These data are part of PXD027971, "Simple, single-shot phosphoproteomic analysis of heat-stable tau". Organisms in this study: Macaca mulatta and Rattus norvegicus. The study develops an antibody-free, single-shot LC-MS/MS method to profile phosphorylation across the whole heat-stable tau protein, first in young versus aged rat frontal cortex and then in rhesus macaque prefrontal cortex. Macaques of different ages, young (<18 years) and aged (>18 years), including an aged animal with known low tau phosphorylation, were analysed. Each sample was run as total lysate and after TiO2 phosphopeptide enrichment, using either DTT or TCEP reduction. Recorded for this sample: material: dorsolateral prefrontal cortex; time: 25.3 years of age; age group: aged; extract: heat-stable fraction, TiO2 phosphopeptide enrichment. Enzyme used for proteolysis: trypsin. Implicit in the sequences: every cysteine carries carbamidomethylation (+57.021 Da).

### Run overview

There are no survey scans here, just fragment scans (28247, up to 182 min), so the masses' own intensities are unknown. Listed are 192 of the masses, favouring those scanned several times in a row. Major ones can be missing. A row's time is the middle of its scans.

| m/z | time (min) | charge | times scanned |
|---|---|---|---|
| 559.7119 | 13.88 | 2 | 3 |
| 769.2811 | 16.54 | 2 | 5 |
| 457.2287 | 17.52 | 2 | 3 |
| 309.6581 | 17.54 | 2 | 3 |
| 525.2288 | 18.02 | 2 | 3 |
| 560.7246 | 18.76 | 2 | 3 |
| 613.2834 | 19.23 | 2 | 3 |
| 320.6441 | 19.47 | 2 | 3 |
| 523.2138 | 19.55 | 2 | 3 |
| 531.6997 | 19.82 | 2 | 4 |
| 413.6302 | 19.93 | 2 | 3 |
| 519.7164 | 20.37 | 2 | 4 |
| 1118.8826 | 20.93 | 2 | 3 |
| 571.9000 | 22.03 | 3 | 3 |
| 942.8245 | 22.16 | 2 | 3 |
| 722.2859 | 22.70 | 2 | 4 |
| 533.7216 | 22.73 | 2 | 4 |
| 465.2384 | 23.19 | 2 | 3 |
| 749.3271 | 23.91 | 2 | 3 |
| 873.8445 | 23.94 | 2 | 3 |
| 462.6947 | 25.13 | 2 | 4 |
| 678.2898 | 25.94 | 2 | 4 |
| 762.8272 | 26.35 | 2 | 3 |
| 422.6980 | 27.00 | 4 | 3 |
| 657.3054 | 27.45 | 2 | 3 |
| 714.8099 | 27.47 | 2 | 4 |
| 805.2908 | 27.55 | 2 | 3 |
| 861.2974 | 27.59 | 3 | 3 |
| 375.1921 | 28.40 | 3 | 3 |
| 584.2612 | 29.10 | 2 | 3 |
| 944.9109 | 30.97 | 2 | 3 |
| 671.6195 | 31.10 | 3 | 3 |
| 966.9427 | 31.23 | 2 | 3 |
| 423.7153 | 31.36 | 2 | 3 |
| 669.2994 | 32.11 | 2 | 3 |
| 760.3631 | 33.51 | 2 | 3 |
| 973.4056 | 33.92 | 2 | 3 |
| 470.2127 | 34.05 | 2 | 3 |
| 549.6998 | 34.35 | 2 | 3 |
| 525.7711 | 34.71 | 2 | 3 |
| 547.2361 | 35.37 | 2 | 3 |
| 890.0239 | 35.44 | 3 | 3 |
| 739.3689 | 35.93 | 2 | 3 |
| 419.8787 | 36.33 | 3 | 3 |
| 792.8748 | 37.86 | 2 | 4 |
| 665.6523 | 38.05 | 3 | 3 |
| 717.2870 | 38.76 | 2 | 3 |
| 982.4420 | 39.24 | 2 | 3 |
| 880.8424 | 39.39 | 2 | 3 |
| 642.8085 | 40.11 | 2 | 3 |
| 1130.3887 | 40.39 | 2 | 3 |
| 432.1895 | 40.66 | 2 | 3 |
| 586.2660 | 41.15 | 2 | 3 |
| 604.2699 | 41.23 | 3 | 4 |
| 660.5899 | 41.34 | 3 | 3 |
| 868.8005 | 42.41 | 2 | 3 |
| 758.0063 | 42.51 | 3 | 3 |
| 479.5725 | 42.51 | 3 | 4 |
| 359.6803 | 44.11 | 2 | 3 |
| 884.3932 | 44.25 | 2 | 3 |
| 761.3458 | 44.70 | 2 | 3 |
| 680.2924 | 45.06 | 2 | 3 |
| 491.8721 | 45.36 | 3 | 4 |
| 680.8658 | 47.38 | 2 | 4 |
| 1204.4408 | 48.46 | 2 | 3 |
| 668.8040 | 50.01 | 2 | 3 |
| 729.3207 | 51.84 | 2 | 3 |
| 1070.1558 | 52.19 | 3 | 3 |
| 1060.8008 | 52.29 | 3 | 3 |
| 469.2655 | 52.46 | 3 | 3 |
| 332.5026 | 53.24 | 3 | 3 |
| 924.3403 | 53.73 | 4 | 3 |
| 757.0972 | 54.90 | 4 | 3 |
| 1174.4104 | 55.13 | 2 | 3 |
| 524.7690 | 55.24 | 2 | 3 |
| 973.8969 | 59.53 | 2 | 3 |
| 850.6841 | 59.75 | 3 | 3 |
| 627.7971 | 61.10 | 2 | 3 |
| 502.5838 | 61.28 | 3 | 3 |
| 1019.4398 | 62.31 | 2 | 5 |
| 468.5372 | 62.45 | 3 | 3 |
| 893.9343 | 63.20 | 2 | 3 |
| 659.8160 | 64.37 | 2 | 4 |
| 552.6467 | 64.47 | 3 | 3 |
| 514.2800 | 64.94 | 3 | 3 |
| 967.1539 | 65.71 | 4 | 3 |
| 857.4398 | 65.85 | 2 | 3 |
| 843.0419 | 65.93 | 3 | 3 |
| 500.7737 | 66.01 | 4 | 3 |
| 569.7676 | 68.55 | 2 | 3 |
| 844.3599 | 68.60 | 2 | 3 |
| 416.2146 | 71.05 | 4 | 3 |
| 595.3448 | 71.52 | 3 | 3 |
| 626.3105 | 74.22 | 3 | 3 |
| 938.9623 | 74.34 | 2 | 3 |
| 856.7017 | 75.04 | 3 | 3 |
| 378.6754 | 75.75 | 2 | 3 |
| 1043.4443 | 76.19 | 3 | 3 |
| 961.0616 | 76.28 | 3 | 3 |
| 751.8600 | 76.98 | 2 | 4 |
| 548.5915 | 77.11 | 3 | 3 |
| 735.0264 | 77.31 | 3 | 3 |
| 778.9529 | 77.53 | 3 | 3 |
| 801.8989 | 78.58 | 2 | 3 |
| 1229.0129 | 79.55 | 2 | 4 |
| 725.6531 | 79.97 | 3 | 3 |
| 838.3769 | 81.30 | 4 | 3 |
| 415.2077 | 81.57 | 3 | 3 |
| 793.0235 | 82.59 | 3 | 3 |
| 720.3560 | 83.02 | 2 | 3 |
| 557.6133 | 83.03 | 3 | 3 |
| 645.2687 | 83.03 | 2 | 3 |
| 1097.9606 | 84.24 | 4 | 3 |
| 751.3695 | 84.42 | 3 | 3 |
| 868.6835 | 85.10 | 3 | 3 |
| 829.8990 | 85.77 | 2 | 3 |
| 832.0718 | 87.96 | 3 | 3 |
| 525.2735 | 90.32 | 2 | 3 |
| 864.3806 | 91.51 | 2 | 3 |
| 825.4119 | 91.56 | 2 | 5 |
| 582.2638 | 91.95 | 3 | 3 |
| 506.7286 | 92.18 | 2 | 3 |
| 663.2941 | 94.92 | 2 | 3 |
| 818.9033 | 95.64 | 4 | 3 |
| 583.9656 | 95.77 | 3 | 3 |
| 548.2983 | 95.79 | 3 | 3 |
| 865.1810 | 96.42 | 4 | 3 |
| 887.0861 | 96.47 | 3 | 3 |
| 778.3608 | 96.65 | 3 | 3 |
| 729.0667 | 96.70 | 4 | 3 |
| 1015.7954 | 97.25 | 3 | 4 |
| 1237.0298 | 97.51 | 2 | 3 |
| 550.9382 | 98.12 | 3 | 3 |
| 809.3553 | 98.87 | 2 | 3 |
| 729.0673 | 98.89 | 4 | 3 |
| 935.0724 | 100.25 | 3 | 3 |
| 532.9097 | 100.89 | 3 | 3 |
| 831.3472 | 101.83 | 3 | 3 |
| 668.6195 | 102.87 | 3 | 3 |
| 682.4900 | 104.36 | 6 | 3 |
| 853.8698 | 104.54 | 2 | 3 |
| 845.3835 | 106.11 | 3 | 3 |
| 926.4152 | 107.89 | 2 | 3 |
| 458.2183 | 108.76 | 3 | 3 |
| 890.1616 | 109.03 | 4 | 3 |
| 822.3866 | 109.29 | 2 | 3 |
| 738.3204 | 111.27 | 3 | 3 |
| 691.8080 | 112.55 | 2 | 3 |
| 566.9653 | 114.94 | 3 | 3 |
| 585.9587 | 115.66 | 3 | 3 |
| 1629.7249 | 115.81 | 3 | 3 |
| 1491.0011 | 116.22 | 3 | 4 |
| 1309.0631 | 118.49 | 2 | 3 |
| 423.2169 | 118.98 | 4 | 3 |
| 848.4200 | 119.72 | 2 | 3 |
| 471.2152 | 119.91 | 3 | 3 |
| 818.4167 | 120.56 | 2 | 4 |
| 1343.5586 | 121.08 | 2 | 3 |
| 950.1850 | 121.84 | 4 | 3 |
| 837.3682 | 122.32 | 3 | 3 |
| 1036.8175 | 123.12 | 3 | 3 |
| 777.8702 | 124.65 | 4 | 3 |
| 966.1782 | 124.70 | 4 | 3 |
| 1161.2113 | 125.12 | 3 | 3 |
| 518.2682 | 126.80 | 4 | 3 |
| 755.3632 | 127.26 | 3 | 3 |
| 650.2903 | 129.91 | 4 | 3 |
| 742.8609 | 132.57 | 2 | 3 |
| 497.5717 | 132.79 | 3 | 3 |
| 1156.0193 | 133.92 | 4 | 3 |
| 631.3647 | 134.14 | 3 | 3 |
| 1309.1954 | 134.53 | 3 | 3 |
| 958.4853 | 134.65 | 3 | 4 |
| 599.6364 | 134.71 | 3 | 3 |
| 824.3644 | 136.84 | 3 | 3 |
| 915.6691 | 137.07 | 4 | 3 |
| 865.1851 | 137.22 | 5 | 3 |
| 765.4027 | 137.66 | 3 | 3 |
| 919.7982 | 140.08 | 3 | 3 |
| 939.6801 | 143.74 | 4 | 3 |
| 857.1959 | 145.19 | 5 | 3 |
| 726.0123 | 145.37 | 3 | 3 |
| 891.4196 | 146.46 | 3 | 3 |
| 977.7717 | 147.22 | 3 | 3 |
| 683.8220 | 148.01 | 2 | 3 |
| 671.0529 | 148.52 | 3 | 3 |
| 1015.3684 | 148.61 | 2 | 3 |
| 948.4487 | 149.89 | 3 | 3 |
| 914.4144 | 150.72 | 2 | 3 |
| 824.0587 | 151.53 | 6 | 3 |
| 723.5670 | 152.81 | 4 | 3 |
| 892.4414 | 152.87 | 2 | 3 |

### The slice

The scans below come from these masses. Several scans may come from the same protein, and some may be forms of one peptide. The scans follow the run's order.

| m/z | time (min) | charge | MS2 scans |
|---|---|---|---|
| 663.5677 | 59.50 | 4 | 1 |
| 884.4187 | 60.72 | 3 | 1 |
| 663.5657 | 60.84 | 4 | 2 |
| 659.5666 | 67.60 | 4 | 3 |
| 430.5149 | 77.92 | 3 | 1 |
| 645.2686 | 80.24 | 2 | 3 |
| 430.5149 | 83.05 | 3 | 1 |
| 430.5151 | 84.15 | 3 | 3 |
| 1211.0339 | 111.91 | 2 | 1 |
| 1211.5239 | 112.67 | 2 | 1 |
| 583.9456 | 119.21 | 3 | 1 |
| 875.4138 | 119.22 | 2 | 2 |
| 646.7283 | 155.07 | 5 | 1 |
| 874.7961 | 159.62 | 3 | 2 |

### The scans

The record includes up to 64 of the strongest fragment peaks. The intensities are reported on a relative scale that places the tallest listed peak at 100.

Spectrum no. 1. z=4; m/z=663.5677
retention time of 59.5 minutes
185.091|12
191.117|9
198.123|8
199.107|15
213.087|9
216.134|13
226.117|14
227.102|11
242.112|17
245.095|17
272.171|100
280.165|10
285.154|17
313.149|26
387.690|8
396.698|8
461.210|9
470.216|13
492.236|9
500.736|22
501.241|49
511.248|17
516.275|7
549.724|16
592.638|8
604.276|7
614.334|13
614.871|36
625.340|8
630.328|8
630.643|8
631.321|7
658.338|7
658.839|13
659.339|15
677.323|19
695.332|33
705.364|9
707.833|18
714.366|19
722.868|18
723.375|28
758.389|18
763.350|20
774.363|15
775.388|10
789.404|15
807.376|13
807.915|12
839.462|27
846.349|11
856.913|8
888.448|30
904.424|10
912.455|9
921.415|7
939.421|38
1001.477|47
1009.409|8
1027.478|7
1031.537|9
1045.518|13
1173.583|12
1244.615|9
Candidates, best first: {"SPGAPTPSPM(ox)VAQGTQTPHRPST(ph)PR": 0.70, "SPGAPTPSPM(ox)VAQGTQTPHRPS(ph)TPR": 0.15, "SPGAPTPSPM(ox)VAQGTQT(ph)PHRPSTPR": 0.10}
The doubt is over which residue is modified.
From: Bassoon presynaptic cytomatrix protein (BSN, F7G7A7)
Ions assigned (top candidate): 185.09 b2 | 226.12 internal-PGA | 242.11 b3 | 272.17 y2 | 285.15 a4 | 313.15 b4 | 511.25 b6 | 630.33 y11-H3PO4(2+) | 658.84 y12-H3PO4(2+) | 659.34 y12-H3PO4(2+) iso1 | 677.32 b8-H2O | 695.33 b8 | 707.83 y12(2+) | 722.87 y13-H3PO4(2+) | 723.38 y13-H3PO4(2+) iso1 | 758.39 y14-H3PO4(2+) | 763.35 y13-NH3(2+) | 807.38 y14(2+) | 807.92 y15-H3PO4(2+) | 856.91 y15(2+) | 921.42 b10-H2O | 939.42 b10 | 1027.48 y8 | 1173.58 b13-CH4SO

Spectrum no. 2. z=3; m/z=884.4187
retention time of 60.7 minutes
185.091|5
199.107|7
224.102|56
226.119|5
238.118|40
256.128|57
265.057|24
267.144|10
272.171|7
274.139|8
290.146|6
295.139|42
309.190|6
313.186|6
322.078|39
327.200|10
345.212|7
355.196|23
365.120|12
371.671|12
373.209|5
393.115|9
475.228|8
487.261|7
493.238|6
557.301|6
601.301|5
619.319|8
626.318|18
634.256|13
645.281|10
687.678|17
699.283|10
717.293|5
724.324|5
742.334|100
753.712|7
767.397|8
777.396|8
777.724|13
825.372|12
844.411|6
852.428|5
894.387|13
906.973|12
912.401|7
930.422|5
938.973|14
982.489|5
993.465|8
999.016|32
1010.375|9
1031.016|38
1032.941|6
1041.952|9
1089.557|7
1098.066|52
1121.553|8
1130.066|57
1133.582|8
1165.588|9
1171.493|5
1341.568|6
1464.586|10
Candidates, best first: {"S(ph)PGAPTPSPM(ox)VAQGTQTPHRPSTPR": 0.90}
From: Bassoon presynaptic cytomatrix protein (BSN, F7G7A7)
Ions assigned: 224.10 b3-H3PO4 | 226.12 internal-PGA | 265.06 b2 | 272.17 y2 | 295.14 b4-H3PO4 | 322.08 b3 | 365.12 a4 | 393.12 b4 | 493.24 b6-H3PO4 | 557.30 y5 | 767.40 y14(2+) | 777.40 y22(3+) | 777.72 y22(3+) iso1 | 906.97 y17-CH4SO(2+) | 938.97 y17(2+) | 982.49 y18(2+) | 999.02 y19-CH4SO(2+) | 1031.02 y19(2+) | 1098.07 y21-CH4SO(2+) | 1121.55 y21-NH3(2+) | 1130.07 y21(2+) | 1133.58 y22-CH4SO(2+) | 1165.59 y22(2+)

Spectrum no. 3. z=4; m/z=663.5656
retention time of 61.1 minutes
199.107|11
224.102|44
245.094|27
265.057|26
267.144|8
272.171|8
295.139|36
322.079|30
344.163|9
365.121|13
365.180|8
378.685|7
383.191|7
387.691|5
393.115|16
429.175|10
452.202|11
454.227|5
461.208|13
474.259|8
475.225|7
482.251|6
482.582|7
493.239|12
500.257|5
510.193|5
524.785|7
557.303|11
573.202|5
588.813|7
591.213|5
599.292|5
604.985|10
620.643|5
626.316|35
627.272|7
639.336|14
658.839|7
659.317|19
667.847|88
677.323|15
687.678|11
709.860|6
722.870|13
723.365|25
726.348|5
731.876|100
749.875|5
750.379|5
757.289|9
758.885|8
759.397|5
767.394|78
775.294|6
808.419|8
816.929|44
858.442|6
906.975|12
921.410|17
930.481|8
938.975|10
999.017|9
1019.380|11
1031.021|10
The same neutral mass as scan 2, in a different charge state and at about the same time. Recurring here: that scan's b2, b3, b4, y2, y5, y14(2+), y17(2+) and y19(2+).
Candidates, best first: {"S(ph)PGAPTPSPM(ox)VAQGTQTPHRPSTPR": 0.98}
From: Bassoon presynaptic cytomatrix protein (BSN, F7G7A7)
Ions assigned: 199.11 internal-PT | 224.10 b3-H3PO4 | 245.09 internal-PM(ox) | 265.06 b2 | 272.17 y2 | 295.14 b4-H3PO4 | 322.08 b3 | 344.16 internal-PM(ox)V | 365.12 a4 | 383.19 internal-PTPS | 393.12 b4 | 429.18 internal-PSPM(ox) | 474.26 y8(2+) | 493.24 b6-H3PO4 | 524.79 y9(2+) | 557.30 y5 | 573.20 b6-H2O | 588.81 y10(2+) | 591.21 b6 | 626.32 y17(3+) | 639.34 y11(2+) | 658.84 y12-H2O(2+) | 667.85 y12(2+) | 677.32 b8-H3PO4 | 687.68 y19(3+) | 722.87 y13-H2O(2+) | 723.37 y13-NH3(2+) | 731.88 y13(2+) | 757.29 b8-H2O | 758.89 y14-NH3(2+) | 767.39 y14(2+) | 775.29 b8 | 808.42 y15-NH3(2+) | 816.93 y15(2+) | 906.98 y17-CH4SO(2+) | 921.41 b10-H3PO4 | 930.48 y8-NH3 | 938.98 y17(2+) | 999.02 y19-CH4SO(2+) | 1019.38 b10 | 1031.02 y19(2+)

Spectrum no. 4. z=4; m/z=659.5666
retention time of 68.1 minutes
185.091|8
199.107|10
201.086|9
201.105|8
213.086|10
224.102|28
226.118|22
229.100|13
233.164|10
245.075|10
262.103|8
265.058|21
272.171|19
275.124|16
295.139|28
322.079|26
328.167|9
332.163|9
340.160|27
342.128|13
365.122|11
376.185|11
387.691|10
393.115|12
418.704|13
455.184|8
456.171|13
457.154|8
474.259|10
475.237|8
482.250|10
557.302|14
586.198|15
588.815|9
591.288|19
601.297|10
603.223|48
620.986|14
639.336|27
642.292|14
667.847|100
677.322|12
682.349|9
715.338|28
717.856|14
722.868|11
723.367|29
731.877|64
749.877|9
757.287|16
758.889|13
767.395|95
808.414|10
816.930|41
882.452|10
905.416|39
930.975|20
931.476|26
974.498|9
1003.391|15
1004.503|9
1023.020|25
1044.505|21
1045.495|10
Compared with scan 3, this peptide measures about 16.00 Da lighter. Shared peaks include that scan's y5, y8(2+), y10(2+), y11(2+), y12(2+), y13(2+), y14(2+) and y15(2+). Shifted by that mass, divided by the ion's charge: that scan's b10 to 1003.39, y17(2+) to 930.98, y17(3+) to 620.99, y19(2+) to 1023.02, y19(3+) to 682.35.
Candidates, best first: {"S(ph)PGAPTPSPMVAQGTQTPHRPSTPR": 0.98}
From: Bassoon presynaptic cytomatrix protein (BSN, F7G7A7)
Ions assigned: 185.09 internal-PS | 199.11 internal-PT | 201.11 internal-PM-CO | 224.10 b3-H3PO4 | 226.12 internal-PGA | 229.10 internal-PM | 265.06 b2 | 272.17 y2 | 295.14 b4-H3PO4 | 322.08 b3 | 328.17 internal-PMV | 365.12 a4 | 393.12 b4 | 474.26 y8(2+) | 557.30 y5 | 588.82 y10(2+) | 620.99 y17(3+) | 639.34 y11(2+) | 667.85 y12(2+) | 677.32 b8-H3PO4 | 682.35 y19(3+) | 722.87 y13-H2O(2+) | 723.37 y13-NH3(2+) | 731.88 y13(2+) | 757.29 b8-H2O | 758.89 y14-NH3(2+) | 767.40 y14(2+) | 808.41 y15-NH3(2+) | 816.93 y15(2+) | 882.45 y16(2+) | 905.42 b10-H3PO4 | 930.98 y17(2+) | 931.48 y17(2+) iso1 | 974.50 y18(2+) | 1003.39 b10 | 1023.02 y19(2+)

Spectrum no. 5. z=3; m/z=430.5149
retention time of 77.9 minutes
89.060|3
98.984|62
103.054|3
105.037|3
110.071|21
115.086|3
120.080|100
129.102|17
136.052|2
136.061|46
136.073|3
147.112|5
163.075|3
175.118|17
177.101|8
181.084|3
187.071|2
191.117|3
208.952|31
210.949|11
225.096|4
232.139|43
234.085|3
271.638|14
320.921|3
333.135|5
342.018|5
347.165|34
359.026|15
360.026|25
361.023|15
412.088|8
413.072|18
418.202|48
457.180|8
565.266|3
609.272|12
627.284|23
Candidates, best first: {"HSYS(ph)LGFADGR": 0.95}
From: Bassoon presynaptic cytomatrix protein (BSN, F7G7A7)
Ions assigned: 110.07 imm H | 120.08 imm F | 136.07 imm Y | 175.12 y1 | 187.07 internal-AD | 225.10 b2 | 232.14 y2 | 347.17 y3 | 418.20 y4 | 457.18 b4-H3PO4 | 565.27 y5 | 627.28 b6-H3PO4

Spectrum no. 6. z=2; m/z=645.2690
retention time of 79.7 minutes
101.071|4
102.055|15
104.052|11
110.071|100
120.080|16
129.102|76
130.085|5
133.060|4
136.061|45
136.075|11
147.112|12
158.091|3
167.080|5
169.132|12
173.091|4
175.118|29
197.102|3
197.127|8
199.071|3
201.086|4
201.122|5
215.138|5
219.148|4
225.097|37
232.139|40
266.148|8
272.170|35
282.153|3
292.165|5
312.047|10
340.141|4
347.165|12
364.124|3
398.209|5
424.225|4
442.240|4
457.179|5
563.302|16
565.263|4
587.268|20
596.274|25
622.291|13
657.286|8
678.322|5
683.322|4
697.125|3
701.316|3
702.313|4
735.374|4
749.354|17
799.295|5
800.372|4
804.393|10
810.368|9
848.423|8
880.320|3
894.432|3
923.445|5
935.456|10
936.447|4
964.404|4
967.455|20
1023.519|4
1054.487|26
Same neutral mass as scan 5, in a different charge state, but 2 min later. The peaks in common include that scan's b2, y1, y2 and y3.
Candidates, best first: {"HSYS(ph)LGFADGR": 0.99}
From: Bassoon presynaptic cytomatrix protein (BSN, F7G7A7)
Ions assigned: 110.07 imm H | 120.08 imm F | 136.08 imm Y | 158.09 y1-NH3 | 175.12 y1 | 197.10 a2 | 225.10 b2 | 232.14 y2 | 347.17 y3 | 457.18 b4-H3PO4 | 596.27 parent-H3PO4(2+) | 622.29 y6 | 735.37 y7 | 804.39 y8-H3PO4 | 967.46 y9-H3PO4 | 1054.49 y10-H3PO4

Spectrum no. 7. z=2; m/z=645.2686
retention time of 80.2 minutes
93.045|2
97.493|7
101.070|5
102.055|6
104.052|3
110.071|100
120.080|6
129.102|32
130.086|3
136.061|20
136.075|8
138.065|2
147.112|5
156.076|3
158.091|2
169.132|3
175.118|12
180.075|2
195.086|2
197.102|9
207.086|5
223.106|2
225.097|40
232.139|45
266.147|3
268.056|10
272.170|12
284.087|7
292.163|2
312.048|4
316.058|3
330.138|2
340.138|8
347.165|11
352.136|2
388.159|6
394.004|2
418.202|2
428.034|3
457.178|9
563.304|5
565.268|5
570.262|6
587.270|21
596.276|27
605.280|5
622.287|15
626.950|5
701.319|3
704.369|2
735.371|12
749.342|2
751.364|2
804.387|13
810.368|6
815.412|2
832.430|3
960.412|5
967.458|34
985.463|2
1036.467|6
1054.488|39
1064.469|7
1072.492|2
The same neutral mass as scan 5, at another charge, but 2 min later. The peaks in common include that scan's b2, y1, y2, y3, y4 and y5.
Candidates, best first: {"HSYS(ph)LGFADGR": 0.99}
From: Bassoon presynaptic cytomatrix protein (BSN, F7G7A7)
Ions assigned: 110.07 imm H | 120.08 imm F | 136.08 imm Y | 158.09 y1-NH3 | 175.12 y1 | 197.10 a2 | 207.09 b2-H2O | 225.10 b2 | 232.14 y2 | 330.14 y3-NH3 | 347.17 y3 | 388.16 b3 | 418.20 y4 | 457.18 b4-H3PO4 | 565.27 y5 | 570.26 b5-H3PO4 | 596.28 parent-H3PO4(2+) | 622.29 y6 | 735.37 y7 | 804.39 y8-H3PO4 | 960.41 b9-H3PO4 | 967.46 y9-H3PO4 | 1054.49 y10-H3PO4

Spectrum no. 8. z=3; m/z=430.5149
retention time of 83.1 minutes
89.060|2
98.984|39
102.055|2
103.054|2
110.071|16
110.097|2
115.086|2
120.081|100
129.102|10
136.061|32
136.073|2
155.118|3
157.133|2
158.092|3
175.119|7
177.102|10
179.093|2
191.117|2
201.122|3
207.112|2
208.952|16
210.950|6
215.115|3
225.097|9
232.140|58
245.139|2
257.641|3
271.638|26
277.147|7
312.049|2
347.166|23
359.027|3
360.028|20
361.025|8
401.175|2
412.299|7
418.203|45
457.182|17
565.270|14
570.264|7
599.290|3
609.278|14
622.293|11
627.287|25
The same precursor as scan 5, but 5 min later. The peaks in common include scan 5's b2, y1, y2, y3, y4 and y5.
Candidates, best first: {"HSYS(ph)LGFADGR": 0.95}
From: Bassoon presynaptic cytomatrix protein (BSN, F7G7A7)
Ions assigned: 110.07 imm H | 120.08 imm F | 136.07 imm Y | 158.09 y1-NH3 | 175.12 y1 | 215.12 y2-NH3 | 225.10 b2 | 232.14 y2 | 347.17 y3 | 401.18 y4-NH3 | 418.20 y4 | 457.18 b4-H3PO4 | 565.27 y5 | 570.26 b5-H3PO4 | 622.29 y6 | 627.29 b6-H3PO4

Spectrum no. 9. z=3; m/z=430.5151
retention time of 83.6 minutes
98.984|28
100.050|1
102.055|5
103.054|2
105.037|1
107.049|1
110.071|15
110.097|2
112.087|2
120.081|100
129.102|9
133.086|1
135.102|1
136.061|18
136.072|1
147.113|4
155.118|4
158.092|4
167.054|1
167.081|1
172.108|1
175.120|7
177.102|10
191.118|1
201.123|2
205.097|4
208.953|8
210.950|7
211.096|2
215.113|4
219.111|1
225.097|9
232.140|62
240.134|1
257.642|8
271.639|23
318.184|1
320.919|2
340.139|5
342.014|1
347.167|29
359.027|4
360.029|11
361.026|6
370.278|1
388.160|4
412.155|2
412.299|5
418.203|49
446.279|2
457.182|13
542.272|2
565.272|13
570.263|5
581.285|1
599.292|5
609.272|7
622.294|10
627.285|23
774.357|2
The same neutral mass as scan 6, at another charge, but 4 min later. Shared peaks include scan 6's b2, y1, y2, y3 and y6.
Candidates, best first: {"HSYS(ph)LGFADGR": 0.99}
From: Bassoon presynaptic cytomatrix protein (BSN, F7G7A7)
Ions assigned: 110.07 imm H | 112.09 imm R-NH3 | 120.08 imm F | 158.09 y1-NH3 | 175.12 y1 | 177.10 internal-GF-CO | 191.12 internal-FA-CO | 205.10 internal-GF | 215.11 y2-NH3 | 219.11 internal-FA | 225.10 b2 | 232.14 y2 | 347.17 y3 | 388.16 b3 | 418.20 y4 | 457.18 b4-H3PO4 | 565.27 y5 | 570.26 b5-H3PO4 | 622.29 y6 | 627.29 b6-H3PO4 | 774.36 b7-H3PO4

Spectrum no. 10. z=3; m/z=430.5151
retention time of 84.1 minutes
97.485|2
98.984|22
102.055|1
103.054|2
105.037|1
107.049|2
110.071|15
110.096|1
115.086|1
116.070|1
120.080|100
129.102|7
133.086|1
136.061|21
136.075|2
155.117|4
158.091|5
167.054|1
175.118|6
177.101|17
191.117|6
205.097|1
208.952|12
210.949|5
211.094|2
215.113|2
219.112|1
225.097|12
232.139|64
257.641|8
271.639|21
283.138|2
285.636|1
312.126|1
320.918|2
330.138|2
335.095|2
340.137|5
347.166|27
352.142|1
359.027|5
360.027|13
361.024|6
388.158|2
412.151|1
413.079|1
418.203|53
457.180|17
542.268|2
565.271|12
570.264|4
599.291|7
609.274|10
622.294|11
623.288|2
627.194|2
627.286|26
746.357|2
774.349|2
Same precursor as scan 9. The peaks in common include that scan's b2, b3, y1, y2, y3, y4, y5 and y6.
Candidates, best first: {"HSYS(ph)LGFADGR": 0.99}
From: Bassoon presynaptic cytomatrix protein (BSN, F7G7A7)
Ions assigned: 110.07 imm H | 120.08 imm F | 136.08 imm Y | 158.09 y1-NH3 | 175.12 y1 | 177.10 internal-GF-CO | 191.12 internal-FA-CO | 205.10 internal-GF | 215.11 y2-NH3 | 219.11 internal-FA | 225.10 b2 | 232.14 y2 | 283.14 y5(2+) | 285.64 b5-H3PO4(2+) | 330.14 y3-NH3 | 347.17 y3 | 388.16 b3 | 418.20 y4 | 457.18 b4-H3PO4 | 565.27 y5 | 570.26 b5-H3PO4 | 622.29 y6 | 627.29 b6-H3PO4 | 774.35 b7-H3PO4

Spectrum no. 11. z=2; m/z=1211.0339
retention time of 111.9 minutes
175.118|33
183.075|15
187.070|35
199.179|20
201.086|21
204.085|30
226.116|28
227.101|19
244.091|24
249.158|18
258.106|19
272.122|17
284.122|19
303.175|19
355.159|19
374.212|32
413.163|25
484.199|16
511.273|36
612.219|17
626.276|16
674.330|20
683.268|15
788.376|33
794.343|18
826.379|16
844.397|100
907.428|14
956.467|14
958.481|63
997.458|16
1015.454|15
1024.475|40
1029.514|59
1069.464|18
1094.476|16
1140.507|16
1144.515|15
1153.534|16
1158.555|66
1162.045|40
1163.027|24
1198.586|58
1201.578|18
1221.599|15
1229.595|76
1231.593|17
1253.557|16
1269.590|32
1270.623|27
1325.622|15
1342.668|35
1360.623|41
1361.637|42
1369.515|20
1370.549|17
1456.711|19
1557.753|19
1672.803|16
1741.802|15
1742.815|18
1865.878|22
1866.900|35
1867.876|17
Candidates, best first: {"LYSSMS(ph)DTNLAEAGLNYHAQR": 0.40, "LYS(ph)SMSDTNLAEAGLNYHAQR": 0.35, "LYSS(ph)MSDTNLAEAGLNYHAQR": 0.25}
The doubt is over which residue is modified.
From: Bassoon presynaptic cytomatrix protein (BSN, F7G7A7)
Ions assigned (top candidate): 175.12 y1 | 249.16 a2 | 258.11 internal-EAG | 272.12 internal-AEA | 303.18 y2 | 374.21 y3 | 511.27 y4 | 674.33 y5 | 788.38 y6 | 958.48 y8 | 1029.51 y9 | 1094.48 b10-H3PO4 | 1158.56 y10 | 1162.05 parent-H3PO4(2+) | 1229.60 y11 | 1342.67 y12 | 1456.71 y13 | 1557.75 y14 | 1672.80 y15 | 1741.80 y16-H3PO4 | 1742.82 y16-H3PO4 iso1

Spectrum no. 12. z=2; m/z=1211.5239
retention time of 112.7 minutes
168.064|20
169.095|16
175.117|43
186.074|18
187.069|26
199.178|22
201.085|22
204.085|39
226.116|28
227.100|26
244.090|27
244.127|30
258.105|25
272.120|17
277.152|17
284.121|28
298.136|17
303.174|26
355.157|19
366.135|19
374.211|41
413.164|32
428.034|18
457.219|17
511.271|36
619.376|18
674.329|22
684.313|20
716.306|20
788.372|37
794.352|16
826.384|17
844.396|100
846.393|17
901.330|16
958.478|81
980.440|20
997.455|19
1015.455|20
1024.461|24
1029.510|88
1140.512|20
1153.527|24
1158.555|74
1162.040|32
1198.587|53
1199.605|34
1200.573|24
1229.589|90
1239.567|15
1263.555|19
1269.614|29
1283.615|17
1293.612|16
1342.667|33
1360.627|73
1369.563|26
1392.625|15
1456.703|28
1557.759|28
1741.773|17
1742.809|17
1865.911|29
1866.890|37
Candidates, best first: {"LYSS(ph)MSDTNLAEAGLNYHAQR isolated at M+1": 0.45, "LYSSMS(ph)DTNLAEAGLNYHAQR isolated at M+1": 0.35, "LYS(ph)SMSDTNLAEAGLNYHAQR isolated at M+1": 0.15}
The doubt is over which residue is modified.
From: Bassoon presynaptic cytomatrix protein (BSN, F7G7A7)
Ions assigned (top candidate): 175.12 y1 | 258.11 internal-EAG | 272.12 internal-AEA | 277.15 b2 | 303.17 y2 | 374.21 y3 | 511.27 y4 | 674.33 y5 | 788.37 y6 | 958.48 y8 | 980.44 y18-H3PO4(2+) | 1029.51 y9 | 1158.56 y10 | 1162.04 parent-H3PO4(2+) | 1229.59 y11 | 1342.67 y12 | 1456.70 y13 | 1557.76 y14 | 1742.81 y16-NH3

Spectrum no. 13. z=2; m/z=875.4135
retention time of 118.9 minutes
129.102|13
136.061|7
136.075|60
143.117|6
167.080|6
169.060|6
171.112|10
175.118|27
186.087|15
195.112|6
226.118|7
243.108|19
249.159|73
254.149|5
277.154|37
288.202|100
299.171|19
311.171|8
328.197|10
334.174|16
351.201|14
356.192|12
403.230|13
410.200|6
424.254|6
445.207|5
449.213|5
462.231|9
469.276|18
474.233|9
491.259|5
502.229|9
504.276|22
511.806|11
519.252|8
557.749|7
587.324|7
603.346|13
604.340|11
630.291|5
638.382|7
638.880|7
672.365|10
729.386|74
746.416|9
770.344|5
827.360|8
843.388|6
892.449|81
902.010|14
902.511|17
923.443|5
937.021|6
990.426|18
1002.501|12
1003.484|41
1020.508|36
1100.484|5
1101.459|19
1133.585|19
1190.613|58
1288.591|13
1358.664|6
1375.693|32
Candidates, best first: {"YLGQGLQYGS(ph)VTDLR": 0.99}
From: Bassoon presynaptic cytomatrix protein (BSN, F7G7A7)
Ions assigned: 136.08 imm Y | 143.12 internal-LG-CO | 171.11 internal-LG | 175.12 y1 | 186.09 internal-GQ | 243.11 internal-GQG | 249.16 a2 | 277.15 b2 | 288.20 y2 | 299.17 internal-LGQ | 334.17 b3 | 356.19 internal-LGQG | 403.23 y3 | 445.21 b4-NH3 | 462.23 b4 | 491.26 a5 | 502.23 b5-NH3 | 504.28 y4 | 519.25 b5 | 603.35 y5 | 672.37 y6-H3PO4 | 729.39 y7-H3PO4 | 770.34 y6 | 827.36 y7 | 892.45 y8-H3PO4 | 990.43 y8 | 1020.51 y9-H3PO4 | 1100.48 y9-H2O | 1101.46 y9-NH3 | 1133.59 y10-H3PO4 | 1190.61 y11-H3PO4 | 1288.59 y11 | 1375.69 y13-H3PO4

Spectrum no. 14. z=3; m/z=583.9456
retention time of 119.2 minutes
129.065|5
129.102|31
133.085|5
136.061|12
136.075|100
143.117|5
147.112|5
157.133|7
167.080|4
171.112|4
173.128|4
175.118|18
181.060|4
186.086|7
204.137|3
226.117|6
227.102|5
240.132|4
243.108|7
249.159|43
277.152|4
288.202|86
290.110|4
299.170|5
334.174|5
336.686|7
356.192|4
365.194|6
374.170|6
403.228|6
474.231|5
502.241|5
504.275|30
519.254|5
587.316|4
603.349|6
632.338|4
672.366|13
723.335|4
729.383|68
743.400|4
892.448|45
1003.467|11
The same neutral mass as scan 13, at another charge and at about the same time. The peaks in common include scan 13's b2, b3, b5, y1, y2, y3, y4 and y5.
Candidates, best first: {"YLGQGLQYGS(ph)VTDLR": 0.99}
From: Bassoon presynaptic cytomatrix protein (BSN, F7G7A7)
Ions assigned: 136.08 imm Y | 143.12 internal-LG-CO | 171.11 internal-LG | 175.12 y1 | 186.09 internal-GQ | 243.11 internal-GQG | 249.16 a2 | 277.15 b2 | 288.20 y2 | 299.17 internal-LGQ | 334.17 b3 | 336.69 y6-H3PO4(2+) | 356.19 internal-LGQG | 365.19 y7-H3PO4(2+) | 403.23 y3 | 504.28 y4 | 519.25 b5 | 603.35 y5 | 632.34 b6 | 672.37 y6-H3PO4 | 729.38 y7-H3PO4 | 892.45 y8-H3PO4

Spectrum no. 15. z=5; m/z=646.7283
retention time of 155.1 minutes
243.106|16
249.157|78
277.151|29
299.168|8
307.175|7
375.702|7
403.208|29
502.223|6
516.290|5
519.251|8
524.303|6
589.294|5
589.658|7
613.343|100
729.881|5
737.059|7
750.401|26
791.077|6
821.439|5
Candidates, best first: {"YLGQGLQYGS(ph)VTDLRHPTDLLAHPLPMR isolated at M+1": 0.40, "YLGQGLQYGSVT(ph)DLRHPTDLLAHPLPMR isolated at M+1": 0.20, "YLGQGLQYGSVTDLRHPT(ph)DLLAHPLPMR isolated at M+1": 0.15, "YLGQGLQY(ph)GSVTDLRHPTDLLAHPLPMR isolated at M+1": 0.10}
The doubt is over which residue is modified.
From: Bassoon presynaptic cytomatrix protein (BSN, F7G7A7)
Ions assigned (top candidate): 243.11 internal-GQG | 249.16 a2 | 277.15 b2 | 299.17 internal-LGQ | 307.18 y5(2+) | 375.70 y6(2+) | 403.21 y3 | 502.22 b5-NH3 | 516.29 y4 | 519.25 b5 | 524.30 y9(2+) | 589.66 y15(3+) | 613.34 y5 | 750.40 y6 | 821.44 y7

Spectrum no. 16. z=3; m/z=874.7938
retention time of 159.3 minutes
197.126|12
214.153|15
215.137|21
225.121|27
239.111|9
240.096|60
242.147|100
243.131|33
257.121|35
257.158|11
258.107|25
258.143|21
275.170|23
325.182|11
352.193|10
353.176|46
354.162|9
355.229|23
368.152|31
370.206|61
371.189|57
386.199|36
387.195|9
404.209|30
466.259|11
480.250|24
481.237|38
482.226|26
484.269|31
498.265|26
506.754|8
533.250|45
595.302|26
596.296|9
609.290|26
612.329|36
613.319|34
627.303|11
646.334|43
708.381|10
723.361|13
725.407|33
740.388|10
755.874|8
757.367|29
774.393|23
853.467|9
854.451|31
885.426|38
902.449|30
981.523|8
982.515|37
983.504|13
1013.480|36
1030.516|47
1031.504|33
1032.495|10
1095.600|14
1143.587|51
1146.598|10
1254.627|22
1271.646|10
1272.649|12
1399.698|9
Candidates, best first: {"LQLEQIQ(deam)QLQQQLQQQLEEQK": 0.70, "LQLEQIQQ(deam)LQQQLQQQLEEQK": 0.25}
The doubt is over which residue is modified.
From: Bassoon presynaptic cytomatrix protein (BSN, F7G7A7)
Ions assigned (top candidate): 214.15 a2 | 215.14 internal-LE-CO | 225.12 b2-NH3 | 240.10 internal-EQ-H2O | 242.15 b2 | 243.13 internal-LE | 257.12 internal-QQ | 257.16 y2-H2O | 258.11 internal-EQ | 258.14 y2-NH3 | 275.17 y2 | 353.18 internal-QLE-H2O | 355.23 b3 | 370.21 internal-QLQ | 371.19 internal-QLE | 386.20 y3-H2O | 404.21 y3 | 466.26 b4-H2O | 484.27 b4 | 498.27 internal-QLQQ | 506.75 y8-H2O(2+) | 533.25 y4 | 595.30 b5-NH3 | 612.33 b5 | 646.33 y5 | 708.38 b6-NH3 | 725.41 b6 | 755.87 y12-NH3(2+) | 757.37 y6-NH3 | 774.39 y6 | 854.45 b7 | 885.43 y7-NH3 | 902.45 y7 | 982.52 b8 | 1013.48 y8-NH3 | 1030.52 y8 | 1095.60 b9 | 1143.59 y9 | 1254.63 y10-NH3 | 1271.65 y10 | 1272.65 y10 iso1 | 1399.70 y11

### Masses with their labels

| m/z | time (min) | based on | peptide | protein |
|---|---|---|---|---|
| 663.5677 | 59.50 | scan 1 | SPGAPTPSPM(ox)VAQGTQTPHRPST(ph)PR (site uncertain) | BSN |
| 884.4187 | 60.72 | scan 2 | S(ph)PGAPTPSPM(ox)VAQGTQTPHRPSTPR | BSN |
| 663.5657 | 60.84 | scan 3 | S(ph)PGAPTPSPM(ox)VAQGTQTPHRPSTPR | BSN |
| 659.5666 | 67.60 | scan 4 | S(ph)PGAPTPSPMVAQGTQTPHRPSTPR | BSN |
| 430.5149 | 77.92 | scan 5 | HSYS(ph)LGFADGR | BSN |
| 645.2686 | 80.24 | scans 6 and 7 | HSYS(ph)LGFADGR | BSN |
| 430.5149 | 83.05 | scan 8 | HSYS(ph)LGFADGR | BSN |
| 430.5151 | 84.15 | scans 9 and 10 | HSYS(ph)LGFADGR | BSN |
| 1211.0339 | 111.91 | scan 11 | LYSSMS(ph)DTNLAEAGLNYHAQR (site uncertain) | BSN |
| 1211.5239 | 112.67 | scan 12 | LYSS(ph)MSDTNLAEAGLNYHAQR isolated at M+1 (site uncertain) | BSN |
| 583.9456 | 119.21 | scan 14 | YLGQGLQYGS(ph)VTDLR | BSN |
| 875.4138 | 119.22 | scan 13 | YLGQGLQYGS(ph)VTDLR | BSN |
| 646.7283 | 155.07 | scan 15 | YLGQGLQYGS(ph)VTDLRHPTDLLAHPLPMR isolated at M+1 (site uncertain) | BSN |
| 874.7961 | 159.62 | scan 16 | LQLEQIQ(deam)QLQQQLQQQLEEQK (site uncertain) | BSN |

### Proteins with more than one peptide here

- Scans 1, 2, 3, 4, 5, 6, 7, 8, 9, 10, 11, 12, 13, 14, 15 and 16: 6 peptides of Bassoon presynaptic cytomatrix protein (BSN, F7G7A7). These scans cover residues 1300-1324, 1762-1782, 1803-1841 and 2232-2252 of its 3722 residues.